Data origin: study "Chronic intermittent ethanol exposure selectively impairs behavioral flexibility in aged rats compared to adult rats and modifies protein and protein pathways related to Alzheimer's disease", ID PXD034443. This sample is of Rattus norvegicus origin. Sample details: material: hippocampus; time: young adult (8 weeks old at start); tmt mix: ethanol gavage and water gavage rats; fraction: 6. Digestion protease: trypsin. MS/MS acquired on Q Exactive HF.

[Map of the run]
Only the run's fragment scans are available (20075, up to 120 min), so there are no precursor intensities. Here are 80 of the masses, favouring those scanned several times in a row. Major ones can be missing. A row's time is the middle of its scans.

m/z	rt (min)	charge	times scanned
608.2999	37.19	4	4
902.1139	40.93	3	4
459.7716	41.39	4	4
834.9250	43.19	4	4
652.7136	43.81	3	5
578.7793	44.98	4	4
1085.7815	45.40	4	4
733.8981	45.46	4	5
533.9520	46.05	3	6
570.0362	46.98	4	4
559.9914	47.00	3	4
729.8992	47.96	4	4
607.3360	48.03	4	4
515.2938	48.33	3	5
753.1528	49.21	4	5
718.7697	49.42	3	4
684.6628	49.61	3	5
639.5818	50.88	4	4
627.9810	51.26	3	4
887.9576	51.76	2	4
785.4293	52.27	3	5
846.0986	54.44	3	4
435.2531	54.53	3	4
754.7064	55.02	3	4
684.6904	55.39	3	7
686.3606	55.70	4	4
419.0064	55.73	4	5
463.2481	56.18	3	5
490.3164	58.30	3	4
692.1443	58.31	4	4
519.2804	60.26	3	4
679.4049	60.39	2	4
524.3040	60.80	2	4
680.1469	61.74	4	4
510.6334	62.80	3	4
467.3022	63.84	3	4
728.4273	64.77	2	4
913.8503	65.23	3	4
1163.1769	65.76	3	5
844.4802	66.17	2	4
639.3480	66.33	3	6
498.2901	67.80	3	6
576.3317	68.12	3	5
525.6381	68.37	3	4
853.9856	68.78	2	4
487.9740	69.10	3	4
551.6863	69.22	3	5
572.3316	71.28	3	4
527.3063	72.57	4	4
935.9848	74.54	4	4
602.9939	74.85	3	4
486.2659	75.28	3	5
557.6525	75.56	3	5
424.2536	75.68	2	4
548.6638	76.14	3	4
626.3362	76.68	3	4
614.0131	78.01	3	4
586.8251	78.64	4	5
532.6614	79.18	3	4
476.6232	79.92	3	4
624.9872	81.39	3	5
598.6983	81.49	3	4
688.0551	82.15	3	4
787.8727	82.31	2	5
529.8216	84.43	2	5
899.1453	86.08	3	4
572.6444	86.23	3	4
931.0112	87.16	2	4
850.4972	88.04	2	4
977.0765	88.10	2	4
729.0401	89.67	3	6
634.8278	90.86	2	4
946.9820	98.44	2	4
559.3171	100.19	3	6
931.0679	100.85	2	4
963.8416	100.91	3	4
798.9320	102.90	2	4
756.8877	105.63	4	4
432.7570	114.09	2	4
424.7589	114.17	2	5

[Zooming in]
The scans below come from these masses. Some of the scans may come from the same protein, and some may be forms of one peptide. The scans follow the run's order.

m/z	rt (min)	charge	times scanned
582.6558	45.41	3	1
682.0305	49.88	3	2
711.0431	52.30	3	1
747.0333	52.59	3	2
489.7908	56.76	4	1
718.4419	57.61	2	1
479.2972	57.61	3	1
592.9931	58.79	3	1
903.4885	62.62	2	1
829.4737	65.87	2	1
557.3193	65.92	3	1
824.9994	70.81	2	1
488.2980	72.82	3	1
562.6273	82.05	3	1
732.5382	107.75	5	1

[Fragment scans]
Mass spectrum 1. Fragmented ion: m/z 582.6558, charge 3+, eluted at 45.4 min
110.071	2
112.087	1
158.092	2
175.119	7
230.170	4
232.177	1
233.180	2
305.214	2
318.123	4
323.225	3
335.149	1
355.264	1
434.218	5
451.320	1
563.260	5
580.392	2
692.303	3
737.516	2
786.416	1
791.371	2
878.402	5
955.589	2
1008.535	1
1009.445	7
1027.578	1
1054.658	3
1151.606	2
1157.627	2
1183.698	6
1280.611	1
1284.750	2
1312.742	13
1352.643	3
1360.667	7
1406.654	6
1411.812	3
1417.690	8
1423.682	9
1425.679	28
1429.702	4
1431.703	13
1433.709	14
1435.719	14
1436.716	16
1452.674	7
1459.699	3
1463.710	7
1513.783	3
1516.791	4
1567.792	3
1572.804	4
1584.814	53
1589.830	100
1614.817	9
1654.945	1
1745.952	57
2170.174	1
Fragment annotation: 112.087 R-NH3 immonium, 158.092 y1-NH3, 175.119 y1, 305.214 whole tag, 318.123 y2-NH3, 335.149 y2, 434.218 y3, 563.260 y4, 692.303 y5, 737.516 b1, 791.371 y6, 878.402 y7, 955.589 b3, 1009.445 y8, 1054.658 b4, 1183.698 b5, 1284.750 a6, 1312.742 b6, 1411.812 b7, 1745.952 parent
Top candidate: [TMTpro]-K[TMTpro]MSVEEVC[Carbamidomethyl]R (probable)
From: Sodium/potassium-transporting ATPase subunit alpha-3 (Atp1a3, P06687)

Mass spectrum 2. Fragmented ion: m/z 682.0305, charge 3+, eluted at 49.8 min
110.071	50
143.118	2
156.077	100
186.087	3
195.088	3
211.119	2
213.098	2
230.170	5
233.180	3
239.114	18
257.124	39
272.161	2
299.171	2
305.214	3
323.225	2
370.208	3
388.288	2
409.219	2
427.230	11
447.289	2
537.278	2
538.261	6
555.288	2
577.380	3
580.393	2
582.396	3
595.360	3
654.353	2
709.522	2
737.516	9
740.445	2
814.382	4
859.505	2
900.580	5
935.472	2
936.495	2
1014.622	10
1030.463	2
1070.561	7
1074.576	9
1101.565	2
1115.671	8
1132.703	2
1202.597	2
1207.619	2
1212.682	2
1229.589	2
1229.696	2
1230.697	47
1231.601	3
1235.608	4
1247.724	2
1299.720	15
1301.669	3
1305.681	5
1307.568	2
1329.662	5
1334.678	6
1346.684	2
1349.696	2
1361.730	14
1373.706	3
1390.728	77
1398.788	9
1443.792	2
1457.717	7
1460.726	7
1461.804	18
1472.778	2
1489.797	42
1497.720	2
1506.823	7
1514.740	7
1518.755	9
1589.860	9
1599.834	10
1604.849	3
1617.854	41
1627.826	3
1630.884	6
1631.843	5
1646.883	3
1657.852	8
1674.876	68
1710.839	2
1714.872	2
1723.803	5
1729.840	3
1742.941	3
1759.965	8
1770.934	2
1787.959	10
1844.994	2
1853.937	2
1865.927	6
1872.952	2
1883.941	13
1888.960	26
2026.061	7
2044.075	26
Fragment annotation: 110.071 H immonium, 156.077 y1, 186.087 int(QG), 239.114 y2-H2O, 257.124 y2, 272.161 int(GLT), 299.171 int(QGL), 305.214 whole tag, 370.208 y3, 409.219 y4-H2O, 427.230 y4, 537.278 y5-H2O, 538.261 y5-NH3, 555.288 y5, 654.353 y6, 709.522 a1, 737.516 b1, 814.382 y7, 900.580 b2, 936.495 b11-NH3^2+, 1014.622 b3, 1030.463 y9, 1115.671 b4, 1212.682 b5-H2O, 1230.697 b5, 1307.568 y11, 1373.706 b6-NH3, 1390.728 b6, 1461.804 a7, 1472.778 b7-NH3, 1489.797 b7, 1589.860 a8, 1599.834 b8-H2O, 1617.854 b8, 1646.883 a9, 1657.852 b9-NH3, 1674.876 b9, 1759.965 a10, 1770.934 b10-NH3, 1787.959 b10, 2044.075 parent
Top candidate: [TMTpro]-K[TMTpro]YNTDC[Carbamidomethyl]VQGLTH (secure)
From: Sodium/potassium-transporting ATPase subunit alpha-3 (Atp1a3, P06687)

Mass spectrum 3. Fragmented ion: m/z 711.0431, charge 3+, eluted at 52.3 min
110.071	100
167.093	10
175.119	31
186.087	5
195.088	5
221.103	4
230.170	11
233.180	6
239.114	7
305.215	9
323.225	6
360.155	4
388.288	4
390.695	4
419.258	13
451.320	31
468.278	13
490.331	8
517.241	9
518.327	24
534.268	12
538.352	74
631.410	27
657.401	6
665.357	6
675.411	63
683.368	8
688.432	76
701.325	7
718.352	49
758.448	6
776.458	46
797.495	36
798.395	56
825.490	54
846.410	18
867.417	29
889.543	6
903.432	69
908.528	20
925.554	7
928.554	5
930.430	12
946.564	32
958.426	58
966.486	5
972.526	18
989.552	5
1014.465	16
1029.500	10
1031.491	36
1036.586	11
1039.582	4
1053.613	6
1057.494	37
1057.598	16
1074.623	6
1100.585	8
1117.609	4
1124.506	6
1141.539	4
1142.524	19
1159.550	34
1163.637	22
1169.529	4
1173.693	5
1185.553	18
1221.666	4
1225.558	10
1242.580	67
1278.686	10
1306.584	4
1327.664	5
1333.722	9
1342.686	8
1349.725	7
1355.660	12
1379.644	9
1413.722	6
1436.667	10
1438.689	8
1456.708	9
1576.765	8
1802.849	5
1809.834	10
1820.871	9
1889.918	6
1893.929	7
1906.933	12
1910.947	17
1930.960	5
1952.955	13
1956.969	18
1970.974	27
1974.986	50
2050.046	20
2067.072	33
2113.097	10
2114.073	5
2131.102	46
Fragment annotation: 110.071 H immonium, 305.215 whole tag, 451.320 y1, 468.278 b1, 538.352 y2, 657.401 y3-H2O, 665.357 b3-H2O, 675.411 y3, 683.368 b3, 758.448 y4-H2O, 776.458 y4, 798.395 b4, 889.543 y5, 928.554 y6-H2O, 930.430 a5, 946.564 y6, 958.426 b5, 1029.500 a6, 1057.494 b6, 1057.598 y7-NH3, 1074.623 y7, 1173.693 y8, 1185.553 b7, 1225.558 b8-NH3, 1242.580 b8, 1327.664 a9, 1333.722 y9, 1355.660 b9, 1438.689 b10-H2O, 1456.708 b10, 2131.102 parent
Top candidate: [TMTpro]-YNTDC[Carbamidomethyl]VQGLTHSK[TMTpro] (secure)
From: Sodium/potassium-transporting ATPase subunit alpha-3 (Atp1a3, P06687)
Looks chimeric with: [TMTpro]-NVLGHM[Oxidation]QQGGAPSPFDR [z=3] - 175.119 y1, 518.327 b2, 534.268 y4, 631.410 b3, 688.432 b4, 718.352 y6, 825.490 b5, 846.410 y8, 903.432 y9, 972.526 b6, 1031.491 y10, 1100.585 b7, 1159.550 y11, 1306.584 y12, 1342.686 b10, 1413.722 b11

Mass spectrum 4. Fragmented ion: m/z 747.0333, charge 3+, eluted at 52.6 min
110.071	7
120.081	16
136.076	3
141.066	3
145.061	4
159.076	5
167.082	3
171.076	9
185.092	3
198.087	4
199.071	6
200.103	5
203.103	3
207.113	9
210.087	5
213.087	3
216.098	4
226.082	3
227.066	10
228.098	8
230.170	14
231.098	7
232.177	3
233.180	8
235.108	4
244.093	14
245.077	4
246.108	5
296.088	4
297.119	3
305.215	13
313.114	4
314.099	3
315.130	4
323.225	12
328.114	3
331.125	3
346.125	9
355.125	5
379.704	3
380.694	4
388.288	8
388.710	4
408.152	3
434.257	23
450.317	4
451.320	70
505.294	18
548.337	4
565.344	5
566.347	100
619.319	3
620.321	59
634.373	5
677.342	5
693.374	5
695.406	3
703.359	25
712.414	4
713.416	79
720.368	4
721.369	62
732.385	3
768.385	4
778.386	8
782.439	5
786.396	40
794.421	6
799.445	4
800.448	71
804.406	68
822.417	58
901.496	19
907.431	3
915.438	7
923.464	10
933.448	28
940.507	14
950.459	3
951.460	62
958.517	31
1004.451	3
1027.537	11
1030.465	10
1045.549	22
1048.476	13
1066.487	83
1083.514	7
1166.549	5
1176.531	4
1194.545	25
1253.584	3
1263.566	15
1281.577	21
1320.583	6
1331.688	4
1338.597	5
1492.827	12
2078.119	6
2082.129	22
Fragment annotation: 120.081 F immonium, 141.066 int(GT-H2O), 145.061 int(SG), 159.076 int(GT), 185.092 int(TT-H2O), 198.087 int(QS-H2O), 203.103 int(TT), 207.113 int(SF-CO), 213.087 int(TE-H2O), 216.098 int(QS), 227.066 int(ED-H2O), 228.098 int(SGT-H2O), 231.098 int(TE), 235.108 int(SF), 244.093 int(DQ), 245.077 int(ED), 246.108 int(SGT), 305.215 whole tag, 313.114 int(DQS-H2O), 328.114 int(TED-H2O), 331.125 int(DQS), 346.125 int(TED), 434.257 b1, 451.320 y1, 505.294 b2, 548.337 y2-H2O, 566.347 y2, 620.321 b3, 693.374 a4, 695.406 y3-H2O, 703.359 b4-H2O, 713.416 y3, 721.369 b4, 782.439 y4-H2O, 794.421 a5, 800.448 y4, 804.406 b5-H2O, 822.417 b5, 901.496 y5, 923.464 a6, 933.448 b6-H2O, 940.507 y6-H2O, 951.460 b6, 958.517 y6, 1027.537 y7-H2O, 1045.549 y7, 1048.476 b7-H2O, 1066.487 b7, 1166.549 a8, 1176.531 b8-H2O, 1194.545 b8, 1253.584 a9, 1263.566 b9-H2O, 1281.577 b9, 1320.583 b10-H2O, 1338.597 b10
Top candidate: [TMTpro]-EADTTEDQSGTSFDK[TMTpro] (secure)
From: Sodium/potassium-transporting ATPase subunit alpha-3 (Atp1a3, P06687)

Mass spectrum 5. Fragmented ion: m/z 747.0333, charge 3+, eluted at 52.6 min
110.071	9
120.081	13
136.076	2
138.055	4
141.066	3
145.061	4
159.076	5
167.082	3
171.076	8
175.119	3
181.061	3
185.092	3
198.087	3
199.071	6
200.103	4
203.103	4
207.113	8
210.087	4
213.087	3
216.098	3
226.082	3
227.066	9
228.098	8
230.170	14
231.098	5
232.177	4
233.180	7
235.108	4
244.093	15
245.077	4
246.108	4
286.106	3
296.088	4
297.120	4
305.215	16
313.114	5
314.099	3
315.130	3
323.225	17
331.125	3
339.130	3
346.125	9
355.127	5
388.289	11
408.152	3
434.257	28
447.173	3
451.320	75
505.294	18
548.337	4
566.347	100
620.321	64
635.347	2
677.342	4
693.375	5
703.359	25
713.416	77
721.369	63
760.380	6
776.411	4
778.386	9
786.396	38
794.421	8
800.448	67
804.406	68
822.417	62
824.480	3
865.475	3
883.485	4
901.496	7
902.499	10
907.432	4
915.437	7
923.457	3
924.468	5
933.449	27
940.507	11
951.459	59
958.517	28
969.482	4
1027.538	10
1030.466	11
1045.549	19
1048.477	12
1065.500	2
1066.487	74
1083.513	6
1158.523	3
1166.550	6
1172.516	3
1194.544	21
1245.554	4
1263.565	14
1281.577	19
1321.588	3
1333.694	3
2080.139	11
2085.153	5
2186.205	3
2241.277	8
Same precursor as scan 4 and at about the same time. Shared peaks include that scan's b9, y1, y2, y3, y4, y5, y6 and y7.
Fragment annotation: 120.081 F immonium, 141.066 int(GT-H2O), 145.061 int(SG), 159.076 int(GT), 185.092 int(TT-H2O), 198.087 int(QS-H2O), 203.103 int(TT), 207.113 int(SF-CO), 213.087 int(TE-H2O), 216.098 int(QS), 227.066 int(ED-H2O), 228.098 int(SGT-H2O), 231.098 int(TE), 235.108 int(SF), 244.093 int(DQ), 245.077 int(ED), 246.108 int(SGT), 305.215 whole tag, 313.114 int(DQS-H2O), 331.125 int(DQS), 346.125 int(TED), 434.257 b1, 447.173 int(DTTE), 451.320 y1, 505.294 b2, 548.337 y2-H2O, 566.347 y2, 620.321 b3, 693.375 a4, 703.359 b4-H2O, 713.416 y3, 721.369 b4, 794.421 a5, 800.448 y4, 804.406 b5-H2O, 822.417 b5, 883.485 y5-H2O, 901.496 y5, 933.449 b6-H2O, 940.507 y6-H2O, 951.459 b6, 958.517 y6, 1027.538 y7-H2O, 1045.549 y7, 1048.477 b7-H2O, 1066.487 b7, 1166.550 a8, 1194.544 b8, 1263.565 b9-H2O, 1281.577 b9
Top candidate: [TMTpro]-EADTTEDQSGTSFDK[TMTpro] (secure)
From: Sodium/potassium-transporting ATPase subunit alpha-3 (Atp1a3, P06687)

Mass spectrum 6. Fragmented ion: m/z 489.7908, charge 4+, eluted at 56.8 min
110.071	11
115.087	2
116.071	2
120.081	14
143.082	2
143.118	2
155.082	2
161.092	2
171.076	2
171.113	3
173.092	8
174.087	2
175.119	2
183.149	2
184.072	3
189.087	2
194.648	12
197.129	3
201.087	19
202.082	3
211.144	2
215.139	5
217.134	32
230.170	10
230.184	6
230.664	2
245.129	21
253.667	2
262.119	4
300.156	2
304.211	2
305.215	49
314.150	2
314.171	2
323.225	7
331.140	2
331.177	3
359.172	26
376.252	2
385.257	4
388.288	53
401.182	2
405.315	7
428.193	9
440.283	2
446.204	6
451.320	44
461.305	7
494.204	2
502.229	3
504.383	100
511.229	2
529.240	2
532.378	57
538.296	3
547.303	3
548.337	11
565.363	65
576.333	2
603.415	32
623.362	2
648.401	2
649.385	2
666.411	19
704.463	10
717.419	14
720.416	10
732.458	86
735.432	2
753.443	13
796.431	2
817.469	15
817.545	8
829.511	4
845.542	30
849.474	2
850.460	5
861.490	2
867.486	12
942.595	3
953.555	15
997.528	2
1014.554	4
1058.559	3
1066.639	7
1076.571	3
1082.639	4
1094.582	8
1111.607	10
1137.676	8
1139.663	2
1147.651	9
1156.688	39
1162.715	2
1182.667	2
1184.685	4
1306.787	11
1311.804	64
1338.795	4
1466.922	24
Fragment annotation: 120.081 F immonium, 143.118 int(VA-CO), 161.092 int(ST-CO), 171.076 int(ST-H2O), 171.113 int(VA), 173.092 int(AE-CO), 174.087 int(NS-CO), 183.149 int(IP-CO), 184.072 int(NS-H2O), 189.087 int(ST), 201.087 int(AE), 202.082 int(NS), 211.144 int(IP), 217.134 int(PF-CO), 245.129 int(PF), 262.119 int(FN), 300.156 int(VAE), 305.215 whole tag, 314.171 int(AEI), 359.172 int(PFN), 405.315 a1, 446.204 int(PFNS), 451.320 y1, 504.383 a2, 532.378 b2, 547.303 y7-H2O^2+, 548.337 y2-NH3, 565.363 y2, 603.415 b3, 648.401 y3-H2O, 649.385 y3-NH3, 666.411 y3, 704.463 a4, 732.458 b4, 735.432 y4-H2O, 753.443 y4, 817.545 a5, 845.542 b5, 849.474 y5-H2O, 850.460 y5-NH3, 867.486 y5, 942.595 b6, 997.528 y6-NH3, 1014.554 y6, 1094.582 y7-NH3, 1111.607 y7
Top candidate: K[TMTpro]VAEIPFNSTNK[TMTpro] (uncertain); [TMTpro]-KVAEIPFNSTNK[TMTpro] (uncertain)
From: Sodium/potassium-transporting ATPase subunit alpha-3 (Atp1a3, P06687) (or a close relative)

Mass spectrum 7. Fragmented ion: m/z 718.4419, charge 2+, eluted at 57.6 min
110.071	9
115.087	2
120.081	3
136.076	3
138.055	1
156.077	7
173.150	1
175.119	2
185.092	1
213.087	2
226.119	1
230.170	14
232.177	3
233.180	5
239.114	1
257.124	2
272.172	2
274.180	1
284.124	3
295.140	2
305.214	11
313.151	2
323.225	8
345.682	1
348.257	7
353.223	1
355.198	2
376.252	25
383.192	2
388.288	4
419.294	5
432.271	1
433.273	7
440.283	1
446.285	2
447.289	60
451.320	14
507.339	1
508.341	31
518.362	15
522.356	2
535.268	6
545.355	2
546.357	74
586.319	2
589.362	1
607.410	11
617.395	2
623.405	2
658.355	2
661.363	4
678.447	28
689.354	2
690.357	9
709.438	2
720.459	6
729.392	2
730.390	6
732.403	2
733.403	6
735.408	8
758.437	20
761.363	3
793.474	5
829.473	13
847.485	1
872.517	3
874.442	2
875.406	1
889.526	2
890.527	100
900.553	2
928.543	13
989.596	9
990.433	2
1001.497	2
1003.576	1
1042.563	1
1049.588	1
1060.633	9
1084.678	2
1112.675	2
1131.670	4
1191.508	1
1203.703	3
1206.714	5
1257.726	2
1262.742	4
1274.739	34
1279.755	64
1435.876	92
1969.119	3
Fragment annotation: 185.092 int(PD-CO), 213.087 int(PD), 284.124 int(PDA), 305.214 whole tag, 348.257 a1, 376.252 b1, 383.192 int(AVPD), 419.294 a2, 447.289 b2, 451.320 y1, 508.341 y2, 518.362 a3, 546.357 b3, 607.410 y3, 678.447 y4, 709.438 parent-H2O^2+, 758.437 b5, 793.474 y5, 829.473 b6, 872.517 y6-H2O, 890.527 y6, 900.553 a7, 928.543 b7, 989.596 y7, 1060.633 y8, 1435.876 parent
Top candidate: [TMTpro]-AAVPDAVGK[TMTpro] (secure)
From: Sodium/potassium-transporting ATPase subunit alpha-3 (Atp1a3, P06687) (or a close relative)
Looks chimeric with: [TMTpro]-DDPENDNSELPTAK[TMTpro] [z=3] - 522.356 y2, 535.268 b2, 623.405 y3, 720.459 y4, 761.363 b4, 875.406 b5, 990.433 b6, 1191.508 b8

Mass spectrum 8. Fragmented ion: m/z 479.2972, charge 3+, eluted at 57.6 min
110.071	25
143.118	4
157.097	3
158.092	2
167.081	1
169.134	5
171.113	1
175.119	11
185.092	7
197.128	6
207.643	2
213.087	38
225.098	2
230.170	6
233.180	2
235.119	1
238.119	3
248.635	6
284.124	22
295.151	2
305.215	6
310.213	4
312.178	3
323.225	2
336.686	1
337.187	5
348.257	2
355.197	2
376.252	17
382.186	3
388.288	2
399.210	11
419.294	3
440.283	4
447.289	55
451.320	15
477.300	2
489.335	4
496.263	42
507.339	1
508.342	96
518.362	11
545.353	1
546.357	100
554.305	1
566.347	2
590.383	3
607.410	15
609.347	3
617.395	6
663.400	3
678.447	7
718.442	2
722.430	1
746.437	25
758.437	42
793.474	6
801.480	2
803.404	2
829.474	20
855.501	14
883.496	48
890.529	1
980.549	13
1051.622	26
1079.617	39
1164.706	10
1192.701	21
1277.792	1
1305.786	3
The same neutral mass as scan 7, in a different charge state and at about the same time. The peaks in common include that scan's b5, b6, y1, y2, y3, y4, y5 and y6.
Fragment annotation: 143.118 int(AV-CO), 157.097 int(VG), 169.134 int(VP-CO), 171.113 int(AV), 185.092 int(PD-CO), 197.128 int(VP), 213.087 int(PD), 284.124 int(PDA), 305.215 whole tag, 348.257 a1, 376.252 b1, 419.294 a2, 447.289 b2, 451.320 y1, 508.342 y2, 518.362 a3, 546.357 b3, 590.383 y3-NH3, 607.410 y3, 678.447 y4, 718.442 parent^2+, 758.437 b5, 793.474 y5, 801.480 a6, 829.474 b6, 890.529 y6
Top candidate: [TMTpro]-AAVPDAVGK[TMTpro] (secure)
From: Sodium/potassium-transporting ATPase subunit alpha-3 (Atp1a3, P06687) (or a close relative)
Looks chimeric with: [TMTpro]-AIQEHPVILLPSHR [z=4] - 175.119 y1, 312.178 y2, 399.210 y3, 489.335 b2, 496.263 y4, 609.347 y5, 617.395 b3, 722.430 y6, 746.437 b4, 883.496 b5, 980.549 b6, 1079.617 b7, 1192.701 b8, 1305.786 b9

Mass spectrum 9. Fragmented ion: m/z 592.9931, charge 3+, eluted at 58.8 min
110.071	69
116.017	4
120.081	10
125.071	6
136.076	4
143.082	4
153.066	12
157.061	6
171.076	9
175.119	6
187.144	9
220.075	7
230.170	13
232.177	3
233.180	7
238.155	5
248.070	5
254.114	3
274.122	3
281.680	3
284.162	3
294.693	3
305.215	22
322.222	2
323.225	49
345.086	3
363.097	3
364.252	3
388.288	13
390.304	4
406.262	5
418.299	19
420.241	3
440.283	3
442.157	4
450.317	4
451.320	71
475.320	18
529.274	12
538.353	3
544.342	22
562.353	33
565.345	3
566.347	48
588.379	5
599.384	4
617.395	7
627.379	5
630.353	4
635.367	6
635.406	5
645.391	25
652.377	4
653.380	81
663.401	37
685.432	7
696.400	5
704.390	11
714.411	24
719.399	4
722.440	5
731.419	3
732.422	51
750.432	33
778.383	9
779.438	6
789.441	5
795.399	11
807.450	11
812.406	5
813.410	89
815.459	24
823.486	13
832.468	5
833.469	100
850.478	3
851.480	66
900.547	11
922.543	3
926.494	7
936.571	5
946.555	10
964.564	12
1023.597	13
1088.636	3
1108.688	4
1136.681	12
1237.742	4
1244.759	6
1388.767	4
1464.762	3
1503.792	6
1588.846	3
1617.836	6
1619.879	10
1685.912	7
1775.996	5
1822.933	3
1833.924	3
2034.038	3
Fragment annotation: 220.075 int(C[Carbamidomethyl]S-CO), 248.070 int(C[Carbamidomethyl]S), 274.122 int(IC[Carbamidomethyl]), 305.215 whole tag, 345.086 int(C[Carbamidomethyl]SD-H2O), 363.097 int(C[Carbamidomethyl]SD), 390.304 a1, 418.299 b1, 451.320 y1, 475.320 b2, 544.342 b3-H2O, 562.353 b3, 566.347 y2, 635.367 y3-H2O, 635.406 a4, 645.391 b4-H2O, 653.380 y3, 663.401 b4, 722.440 a5, 732.422 b5-H2O, 750.432 b5, 795.399 y4-H2O, 813.410 y4, 823.486 a6, 833.469 b6-H2O, 851.480 b6, 926.494 y5, 936.571 a7, 946.555 b7-H2O, 964.564 b7
Top candidate: [TMTpro]-LGSTSTIC[Carbamidomethyl]SDK[TMTpro] (secure)
From: Sodium/potassium-transporting ATPase subunit alpha-3 (Atp1a3, P06687) (or a close relative)

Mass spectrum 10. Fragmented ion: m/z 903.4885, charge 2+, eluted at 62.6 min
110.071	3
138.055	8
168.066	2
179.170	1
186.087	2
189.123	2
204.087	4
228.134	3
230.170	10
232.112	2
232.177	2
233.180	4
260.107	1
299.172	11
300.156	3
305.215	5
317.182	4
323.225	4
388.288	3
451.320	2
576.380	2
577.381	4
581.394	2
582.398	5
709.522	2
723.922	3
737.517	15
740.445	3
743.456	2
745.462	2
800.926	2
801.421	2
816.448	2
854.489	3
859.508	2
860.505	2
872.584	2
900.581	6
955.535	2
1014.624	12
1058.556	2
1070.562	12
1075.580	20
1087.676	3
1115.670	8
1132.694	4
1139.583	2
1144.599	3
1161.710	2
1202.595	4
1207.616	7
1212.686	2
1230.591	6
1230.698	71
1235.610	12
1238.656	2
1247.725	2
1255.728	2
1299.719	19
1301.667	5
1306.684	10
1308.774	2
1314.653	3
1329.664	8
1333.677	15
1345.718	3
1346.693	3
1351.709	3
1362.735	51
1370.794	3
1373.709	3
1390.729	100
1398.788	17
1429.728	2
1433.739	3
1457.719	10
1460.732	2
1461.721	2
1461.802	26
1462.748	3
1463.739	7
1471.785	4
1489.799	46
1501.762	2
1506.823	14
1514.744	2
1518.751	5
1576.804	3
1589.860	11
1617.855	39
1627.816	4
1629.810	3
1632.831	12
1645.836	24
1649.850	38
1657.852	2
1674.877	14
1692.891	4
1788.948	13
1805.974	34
Relative to scan 2, the neutral mass is about 238.11 Da lighter. Shared peaks include scan 2's b2, b3, b4, b5, b6, b7, b8 and b9. Shifted by that mass: scan 2's y4 to 189.123 (y2 here), y5 to 317.182 (y3 here).
Fragment annotation: 189.123 y2, 299.172 y3-H2O, 300.156 y3-NH3, 305.215 whole tag, 317.182 y3, 709.522 a1, 737.517 b1, 800.926 b8-NH3^2+, 801.421 b8-NH3^2+ iso1, 872.584 a2, 900.581 b2, 1014.624 b3, 1087.676 a4, 1115.670 b4, 1212.686 b5-H2O, 1230.698 b5, 1362.735 a6, 1373.709 b6-NH3, 1390.729 b6, 1461.802 a7, 1471.785 b7-H2O, 1489.799 b7, 1589.860 a8, 1617.855 b8, 1657.852 b9-NH3, 1674.877 b9, 1805.974 parent
Top candidate: [TMTpro]-K[TMTpro]YNTDC[Carbamidomethyl]VQGL (secure)
From: Sodium/potassium-transporting ATPase subunit alpha-3 (Atp1a3, P06687)

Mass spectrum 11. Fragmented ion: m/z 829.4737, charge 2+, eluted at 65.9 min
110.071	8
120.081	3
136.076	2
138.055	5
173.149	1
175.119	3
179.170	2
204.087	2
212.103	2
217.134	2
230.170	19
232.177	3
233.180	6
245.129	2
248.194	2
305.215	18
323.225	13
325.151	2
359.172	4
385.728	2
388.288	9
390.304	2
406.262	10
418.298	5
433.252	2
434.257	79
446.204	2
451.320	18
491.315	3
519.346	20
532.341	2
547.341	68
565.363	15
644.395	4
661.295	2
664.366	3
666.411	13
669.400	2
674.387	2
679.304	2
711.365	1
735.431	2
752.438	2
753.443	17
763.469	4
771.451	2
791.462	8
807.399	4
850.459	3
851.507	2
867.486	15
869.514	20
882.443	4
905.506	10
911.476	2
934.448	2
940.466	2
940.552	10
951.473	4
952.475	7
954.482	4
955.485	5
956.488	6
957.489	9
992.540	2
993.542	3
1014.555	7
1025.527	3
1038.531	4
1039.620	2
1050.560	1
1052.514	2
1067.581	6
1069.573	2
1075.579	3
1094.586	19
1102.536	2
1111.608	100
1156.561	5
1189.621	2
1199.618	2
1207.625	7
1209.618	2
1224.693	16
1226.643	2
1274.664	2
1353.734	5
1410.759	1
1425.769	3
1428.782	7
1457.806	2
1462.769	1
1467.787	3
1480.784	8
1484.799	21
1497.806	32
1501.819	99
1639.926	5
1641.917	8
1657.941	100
Fragment annotation: 120.081 F immonium, 217.134 int(PF-CO), 245.129 int(PF), 305.215 whole tag, 359.172 int(PFN), 406.262 a1, 434.257 b1, 446.204 int(PFNS), 451.320 y1, 519.346 a2, 547.341 b2, 565.363 y2, 644.395 b3, 661.295 int(PFNSTN), 666.411 y3, 735.431 y4-H2O, 753.443 y4, 763.469 a4, 791.462 b4, 850.459 y5-NH3, 867.486 y5, 905.506 b5, 992.540 b6, 1014.555 y6, 1075.579 b7-H2O, 1094.586 y7-NH3, 1111.608 y7, 1189.621 b8-H2O, 1207.625 b8, 1224.693 y8, 1657.941 parent
Top candidate: [TMTpro]-EIPFNSTNK[TMTpro] (secure)
From: Sodium/potassium-transporting ATPase subunit alpha-3 (Atp1a3, P06687) (or a close relative)

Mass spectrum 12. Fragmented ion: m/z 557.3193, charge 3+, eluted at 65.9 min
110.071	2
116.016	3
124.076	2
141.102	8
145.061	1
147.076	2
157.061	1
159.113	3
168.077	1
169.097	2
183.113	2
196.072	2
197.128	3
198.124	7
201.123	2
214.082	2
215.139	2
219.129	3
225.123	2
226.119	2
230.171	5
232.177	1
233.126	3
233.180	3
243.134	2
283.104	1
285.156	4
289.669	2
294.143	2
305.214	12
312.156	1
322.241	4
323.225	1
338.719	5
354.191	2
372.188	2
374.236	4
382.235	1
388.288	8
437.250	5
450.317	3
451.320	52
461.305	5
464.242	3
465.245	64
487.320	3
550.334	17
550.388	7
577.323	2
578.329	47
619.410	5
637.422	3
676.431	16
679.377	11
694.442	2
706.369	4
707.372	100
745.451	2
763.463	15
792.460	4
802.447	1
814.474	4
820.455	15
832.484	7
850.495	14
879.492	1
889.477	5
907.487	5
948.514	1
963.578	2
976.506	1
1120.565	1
Fragment annotation: none made
Top candidate: no confident match

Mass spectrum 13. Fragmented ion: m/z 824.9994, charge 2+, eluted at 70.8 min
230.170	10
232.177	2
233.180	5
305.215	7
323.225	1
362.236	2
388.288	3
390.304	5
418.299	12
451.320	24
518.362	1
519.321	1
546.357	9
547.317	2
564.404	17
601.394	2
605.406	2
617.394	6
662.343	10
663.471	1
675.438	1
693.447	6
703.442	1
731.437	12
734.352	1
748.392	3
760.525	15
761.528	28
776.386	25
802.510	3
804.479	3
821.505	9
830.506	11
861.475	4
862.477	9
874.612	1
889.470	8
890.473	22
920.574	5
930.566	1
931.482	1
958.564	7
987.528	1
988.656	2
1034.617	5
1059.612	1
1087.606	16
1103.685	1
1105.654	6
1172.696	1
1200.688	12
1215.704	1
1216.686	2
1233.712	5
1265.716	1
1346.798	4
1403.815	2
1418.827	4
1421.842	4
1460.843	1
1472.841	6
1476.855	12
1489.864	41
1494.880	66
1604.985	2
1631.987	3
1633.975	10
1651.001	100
Fragment annotation: 305.215 whole tag, 362.236 b1, 451.320 y1, 519.321 a3, 547.317 b3, 564.404 y2, 662.343 b4, 663.471 y3, 748.392 a5, 760.525 y4, 776.386 b5, 861.475 a6, 889.470 b6
Top candidate: [TMTpro]-GGQDNIPVLK[TMTpro] (secure)
From: Sodium/potassium-transporting ATPase subunit alpha-3 (Atp1a3, P06687)

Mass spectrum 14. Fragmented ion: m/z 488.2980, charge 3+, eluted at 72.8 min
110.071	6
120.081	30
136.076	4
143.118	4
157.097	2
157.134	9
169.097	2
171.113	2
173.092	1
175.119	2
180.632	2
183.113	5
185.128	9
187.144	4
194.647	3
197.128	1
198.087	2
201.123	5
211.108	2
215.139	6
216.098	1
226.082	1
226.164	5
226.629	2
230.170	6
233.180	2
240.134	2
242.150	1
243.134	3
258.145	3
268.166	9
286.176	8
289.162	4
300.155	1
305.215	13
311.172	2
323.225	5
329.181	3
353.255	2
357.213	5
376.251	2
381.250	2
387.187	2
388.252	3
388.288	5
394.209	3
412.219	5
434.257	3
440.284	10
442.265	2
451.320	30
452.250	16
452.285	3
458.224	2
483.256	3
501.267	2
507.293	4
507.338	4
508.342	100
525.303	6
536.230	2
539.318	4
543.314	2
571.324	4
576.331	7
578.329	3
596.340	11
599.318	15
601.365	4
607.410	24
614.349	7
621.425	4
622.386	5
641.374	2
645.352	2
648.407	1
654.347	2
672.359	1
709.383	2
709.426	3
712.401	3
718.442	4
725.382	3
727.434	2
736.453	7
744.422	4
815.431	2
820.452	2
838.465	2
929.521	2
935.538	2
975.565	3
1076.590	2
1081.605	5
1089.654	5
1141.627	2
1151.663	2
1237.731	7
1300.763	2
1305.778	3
Fragment annotation: 143.118 int(GL-CO), 157.097 int(VG), 157.134 a2, 171.113 int(GL), 173.092 int(AT), 185.128 b2, 187.144 int(TL-CO), 197.128 int(TL-H2O), 198.087 int(ASG-H2O), 215.139 int(TL), 216.098 int(ASG), 226.164 y1^2+, 240.134 int(SGL-H2O), 243.134 int(LE), 258.145 int(SGL), 268.166 b3-H2O, 286.176 b3, 300.155 int(GLE), 305.215 whole tag, 329.181 int(LASG), 357.213 int(ATLA), 381.250 b4-H2O, 387.187 int(SGLE), 451.320 y1, 452.285 b5-H2O, 508.342 y2, 539.318 b6-H2O, 596.340 b7-H2O, 607.410 y3, 614.349 b7, 709.426 b8-H2O, 718.442 y4-H2O, 727.434 b8, 736.453 y4, 838.465 b9-H2O
Top candidate: IATLASGLEVGK[TMTpro] (secure)
From: Sodium/potassium-transporting ATPase subunit alpha-3 (Atp1a3, P06687)

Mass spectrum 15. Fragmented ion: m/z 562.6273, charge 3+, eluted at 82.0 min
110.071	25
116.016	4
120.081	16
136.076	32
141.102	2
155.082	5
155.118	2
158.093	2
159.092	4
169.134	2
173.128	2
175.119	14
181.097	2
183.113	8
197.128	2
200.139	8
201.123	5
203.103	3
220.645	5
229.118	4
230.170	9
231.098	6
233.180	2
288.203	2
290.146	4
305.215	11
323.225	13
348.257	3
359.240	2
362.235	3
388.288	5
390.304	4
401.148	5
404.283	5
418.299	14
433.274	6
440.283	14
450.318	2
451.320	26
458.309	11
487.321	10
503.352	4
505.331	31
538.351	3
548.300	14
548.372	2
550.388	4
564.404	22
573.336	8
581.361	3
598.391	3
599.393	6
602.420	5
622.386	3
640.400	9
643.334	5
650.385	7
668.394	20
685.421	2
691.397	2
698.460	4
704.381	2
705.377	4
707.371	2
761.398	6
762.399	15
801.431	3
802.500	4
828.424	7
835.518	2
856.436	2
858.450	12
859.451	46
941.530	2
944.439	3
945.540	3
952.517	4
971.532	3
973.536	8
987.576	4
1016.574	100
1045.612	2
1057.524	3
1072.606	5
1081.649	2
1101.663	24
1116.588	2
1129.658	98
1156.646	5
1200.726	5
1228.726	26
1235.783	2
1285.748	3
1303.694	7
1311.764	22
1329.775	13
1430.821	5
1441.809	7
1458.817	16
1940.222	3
Fragment annotation: 136.076 Y immonium, 158.093 y1-NH3, 175.119 y1, 288.203 y2, 305.215 whole tag, 359.240 y3, 390.304 a1, 401.148 int(PGMD), 418.299 b1, 458.309 y4, 487.321 b2-H2O, 505.331 b2, 573.336 y5, 640.400 a3, 650.385 b3-H2O, 668.394 b3, 704.381 y6, 761.398 y7, 828.424 b4, 858.450 y8
Top candidate: [TMTpro]-LSYC[Carbamidomethyl]PGMDVALR (secure)
From: Sodium/potassium-transporting ATPase subunit alpha-3 (Atp1a3, P06687)

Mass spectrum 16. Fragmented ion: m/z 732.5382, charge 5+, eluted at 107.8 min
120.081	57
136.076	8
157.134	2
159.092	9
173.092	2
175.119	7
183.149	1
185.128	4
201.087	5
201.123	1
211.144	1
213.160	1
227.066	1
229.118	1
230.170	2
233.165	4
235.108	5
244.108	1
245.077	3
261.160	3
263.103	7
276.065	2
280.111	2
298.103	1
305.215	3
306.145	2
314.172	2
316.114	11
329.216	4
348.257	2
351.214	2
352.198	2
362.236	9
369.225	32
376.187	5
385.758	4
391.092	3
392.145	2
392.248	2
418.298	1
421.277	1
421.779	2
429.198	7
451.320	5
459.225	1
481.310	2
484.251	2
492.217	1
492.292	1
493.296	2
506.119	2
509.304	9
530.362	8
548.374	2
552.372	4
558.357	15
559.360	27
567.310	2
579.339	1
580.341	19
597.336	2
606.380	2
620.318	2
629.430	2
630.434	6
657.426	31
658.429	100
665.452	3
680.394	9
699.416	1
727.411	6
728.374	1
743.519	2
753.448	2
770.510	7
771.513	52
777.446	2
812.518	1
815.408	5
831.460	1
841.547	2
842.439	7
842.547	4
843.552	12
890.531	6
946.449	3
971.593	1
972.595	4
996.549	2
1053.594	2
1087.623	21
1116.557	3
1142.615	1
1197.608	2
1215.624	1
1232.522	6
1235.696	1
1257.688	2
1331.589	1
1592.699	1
Fragment annotation: 120.081 F immonium, 175.119 y1, 305.215 whole tag, 351.214 y3-H2O, 352.198 y3-NH3, 362.236 b1, 369.225 y3, 391.092 int(DC[Carbamidomethyl]D), 481.310 a2, 484.251 y4, 506.119 int(DC[Carbamidomethyl]DD), 509.304 b2, 580.341 b3, 597.336 y5, 699.416 a4, 727.411 b4, 728.374 y6, 815.408 y7, 842.439 b5, 946.449 y8, 1116.557 y10, 1197.608 y11-H2O, 1215.624 y11, 1232.522 b8, 1331.589 b9, 1592.699 b11
Top candidate: [TMTpro]-GFAFDC[Carbamidomethyl]DDVNFTTDNLC[Carbamidomethyl]FVGLMSMIDPPR (secure)
From: Sodium/potassium-transporting ATPase subunit alpha-3 (Atp1a3, P06687)

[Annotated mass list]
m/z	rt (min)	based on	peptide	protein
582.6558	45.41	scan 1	[TMTpro]-K[TMTpro]MSVEEVC[Carbamidomethyl]R	Atp1a3
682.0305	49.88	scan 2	[TMTpro]-K[TMTpro]YNTDC[Carbamidomethyl]VQGLTH	Atp1a3
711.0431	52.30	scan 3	[TMTpro]-YNTDC[Carbamidomethyl]VQGLTHSK[TMTpro]	Atp1a3
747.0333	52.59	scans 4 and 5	[TMTpro]-EADTTEDQSGTSFDK[TMTpro]	Atp1a3
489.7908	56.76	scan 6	K[TMTpro]VAEIPFNSTNK[TMTpro] (site uncertain)	Atp1a3 (or a close relative)
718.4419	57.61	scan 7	[TMTpro]-AAVPDAVGK[TMTpro]	Atp1a3 (or a close relative)
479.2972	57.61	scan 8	[TMTpro]-AAVPDAVGK[TMTpro]	Atp1a3 (or a close relative)
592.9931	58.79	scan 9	[TMTpro]-LGSTSTIC[Carbamidomethyl]SDK[TMTpro]	Atp1a3 (or a close relative)
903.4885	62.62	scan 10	[TMTpro]-K[TMTpro]YNTDC[Carbamidomethyl]VQGL	Atp1a3
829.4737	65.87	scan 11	[TMTpro]-EIPFNSTNK[TMTpro]	Atp1a3 (or a close relative)
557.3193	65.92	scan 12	unassigned	-
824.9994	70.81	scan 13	[TMTpro]-GGQDNIPVLK[TMTpro]	Atp1a3
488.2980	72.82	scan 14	IATLASGLEVGK[TMTpro]	Atp1a3
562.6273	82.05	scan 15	[TMTpro]-LSYC[Carbamidomethyl]PGMDVALR	Atp1a3
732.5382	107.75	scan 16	[TMTpro]-GFAFDC[Carbamidomethyl]DDVNFTTDNLC[Carbamidomethyl]FVGLMSMIDPPR	Atp1a3

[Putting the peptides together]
- Scans 1, 2, 3, 4, 5, 6, 7, 8, 9, 10, 11, 13, 14, 15 and 16: 13 peptides of Sodium/potassium-transporting ATPase subunit alpha-3 (Atp1a3, P06687). These scans cover residues 35-57, 260-271, 357-367, 389-403, 425-434, 466-477, 558-595 and 958-969 of its 1013 residues. 4 of the peptides could also come from a close relative.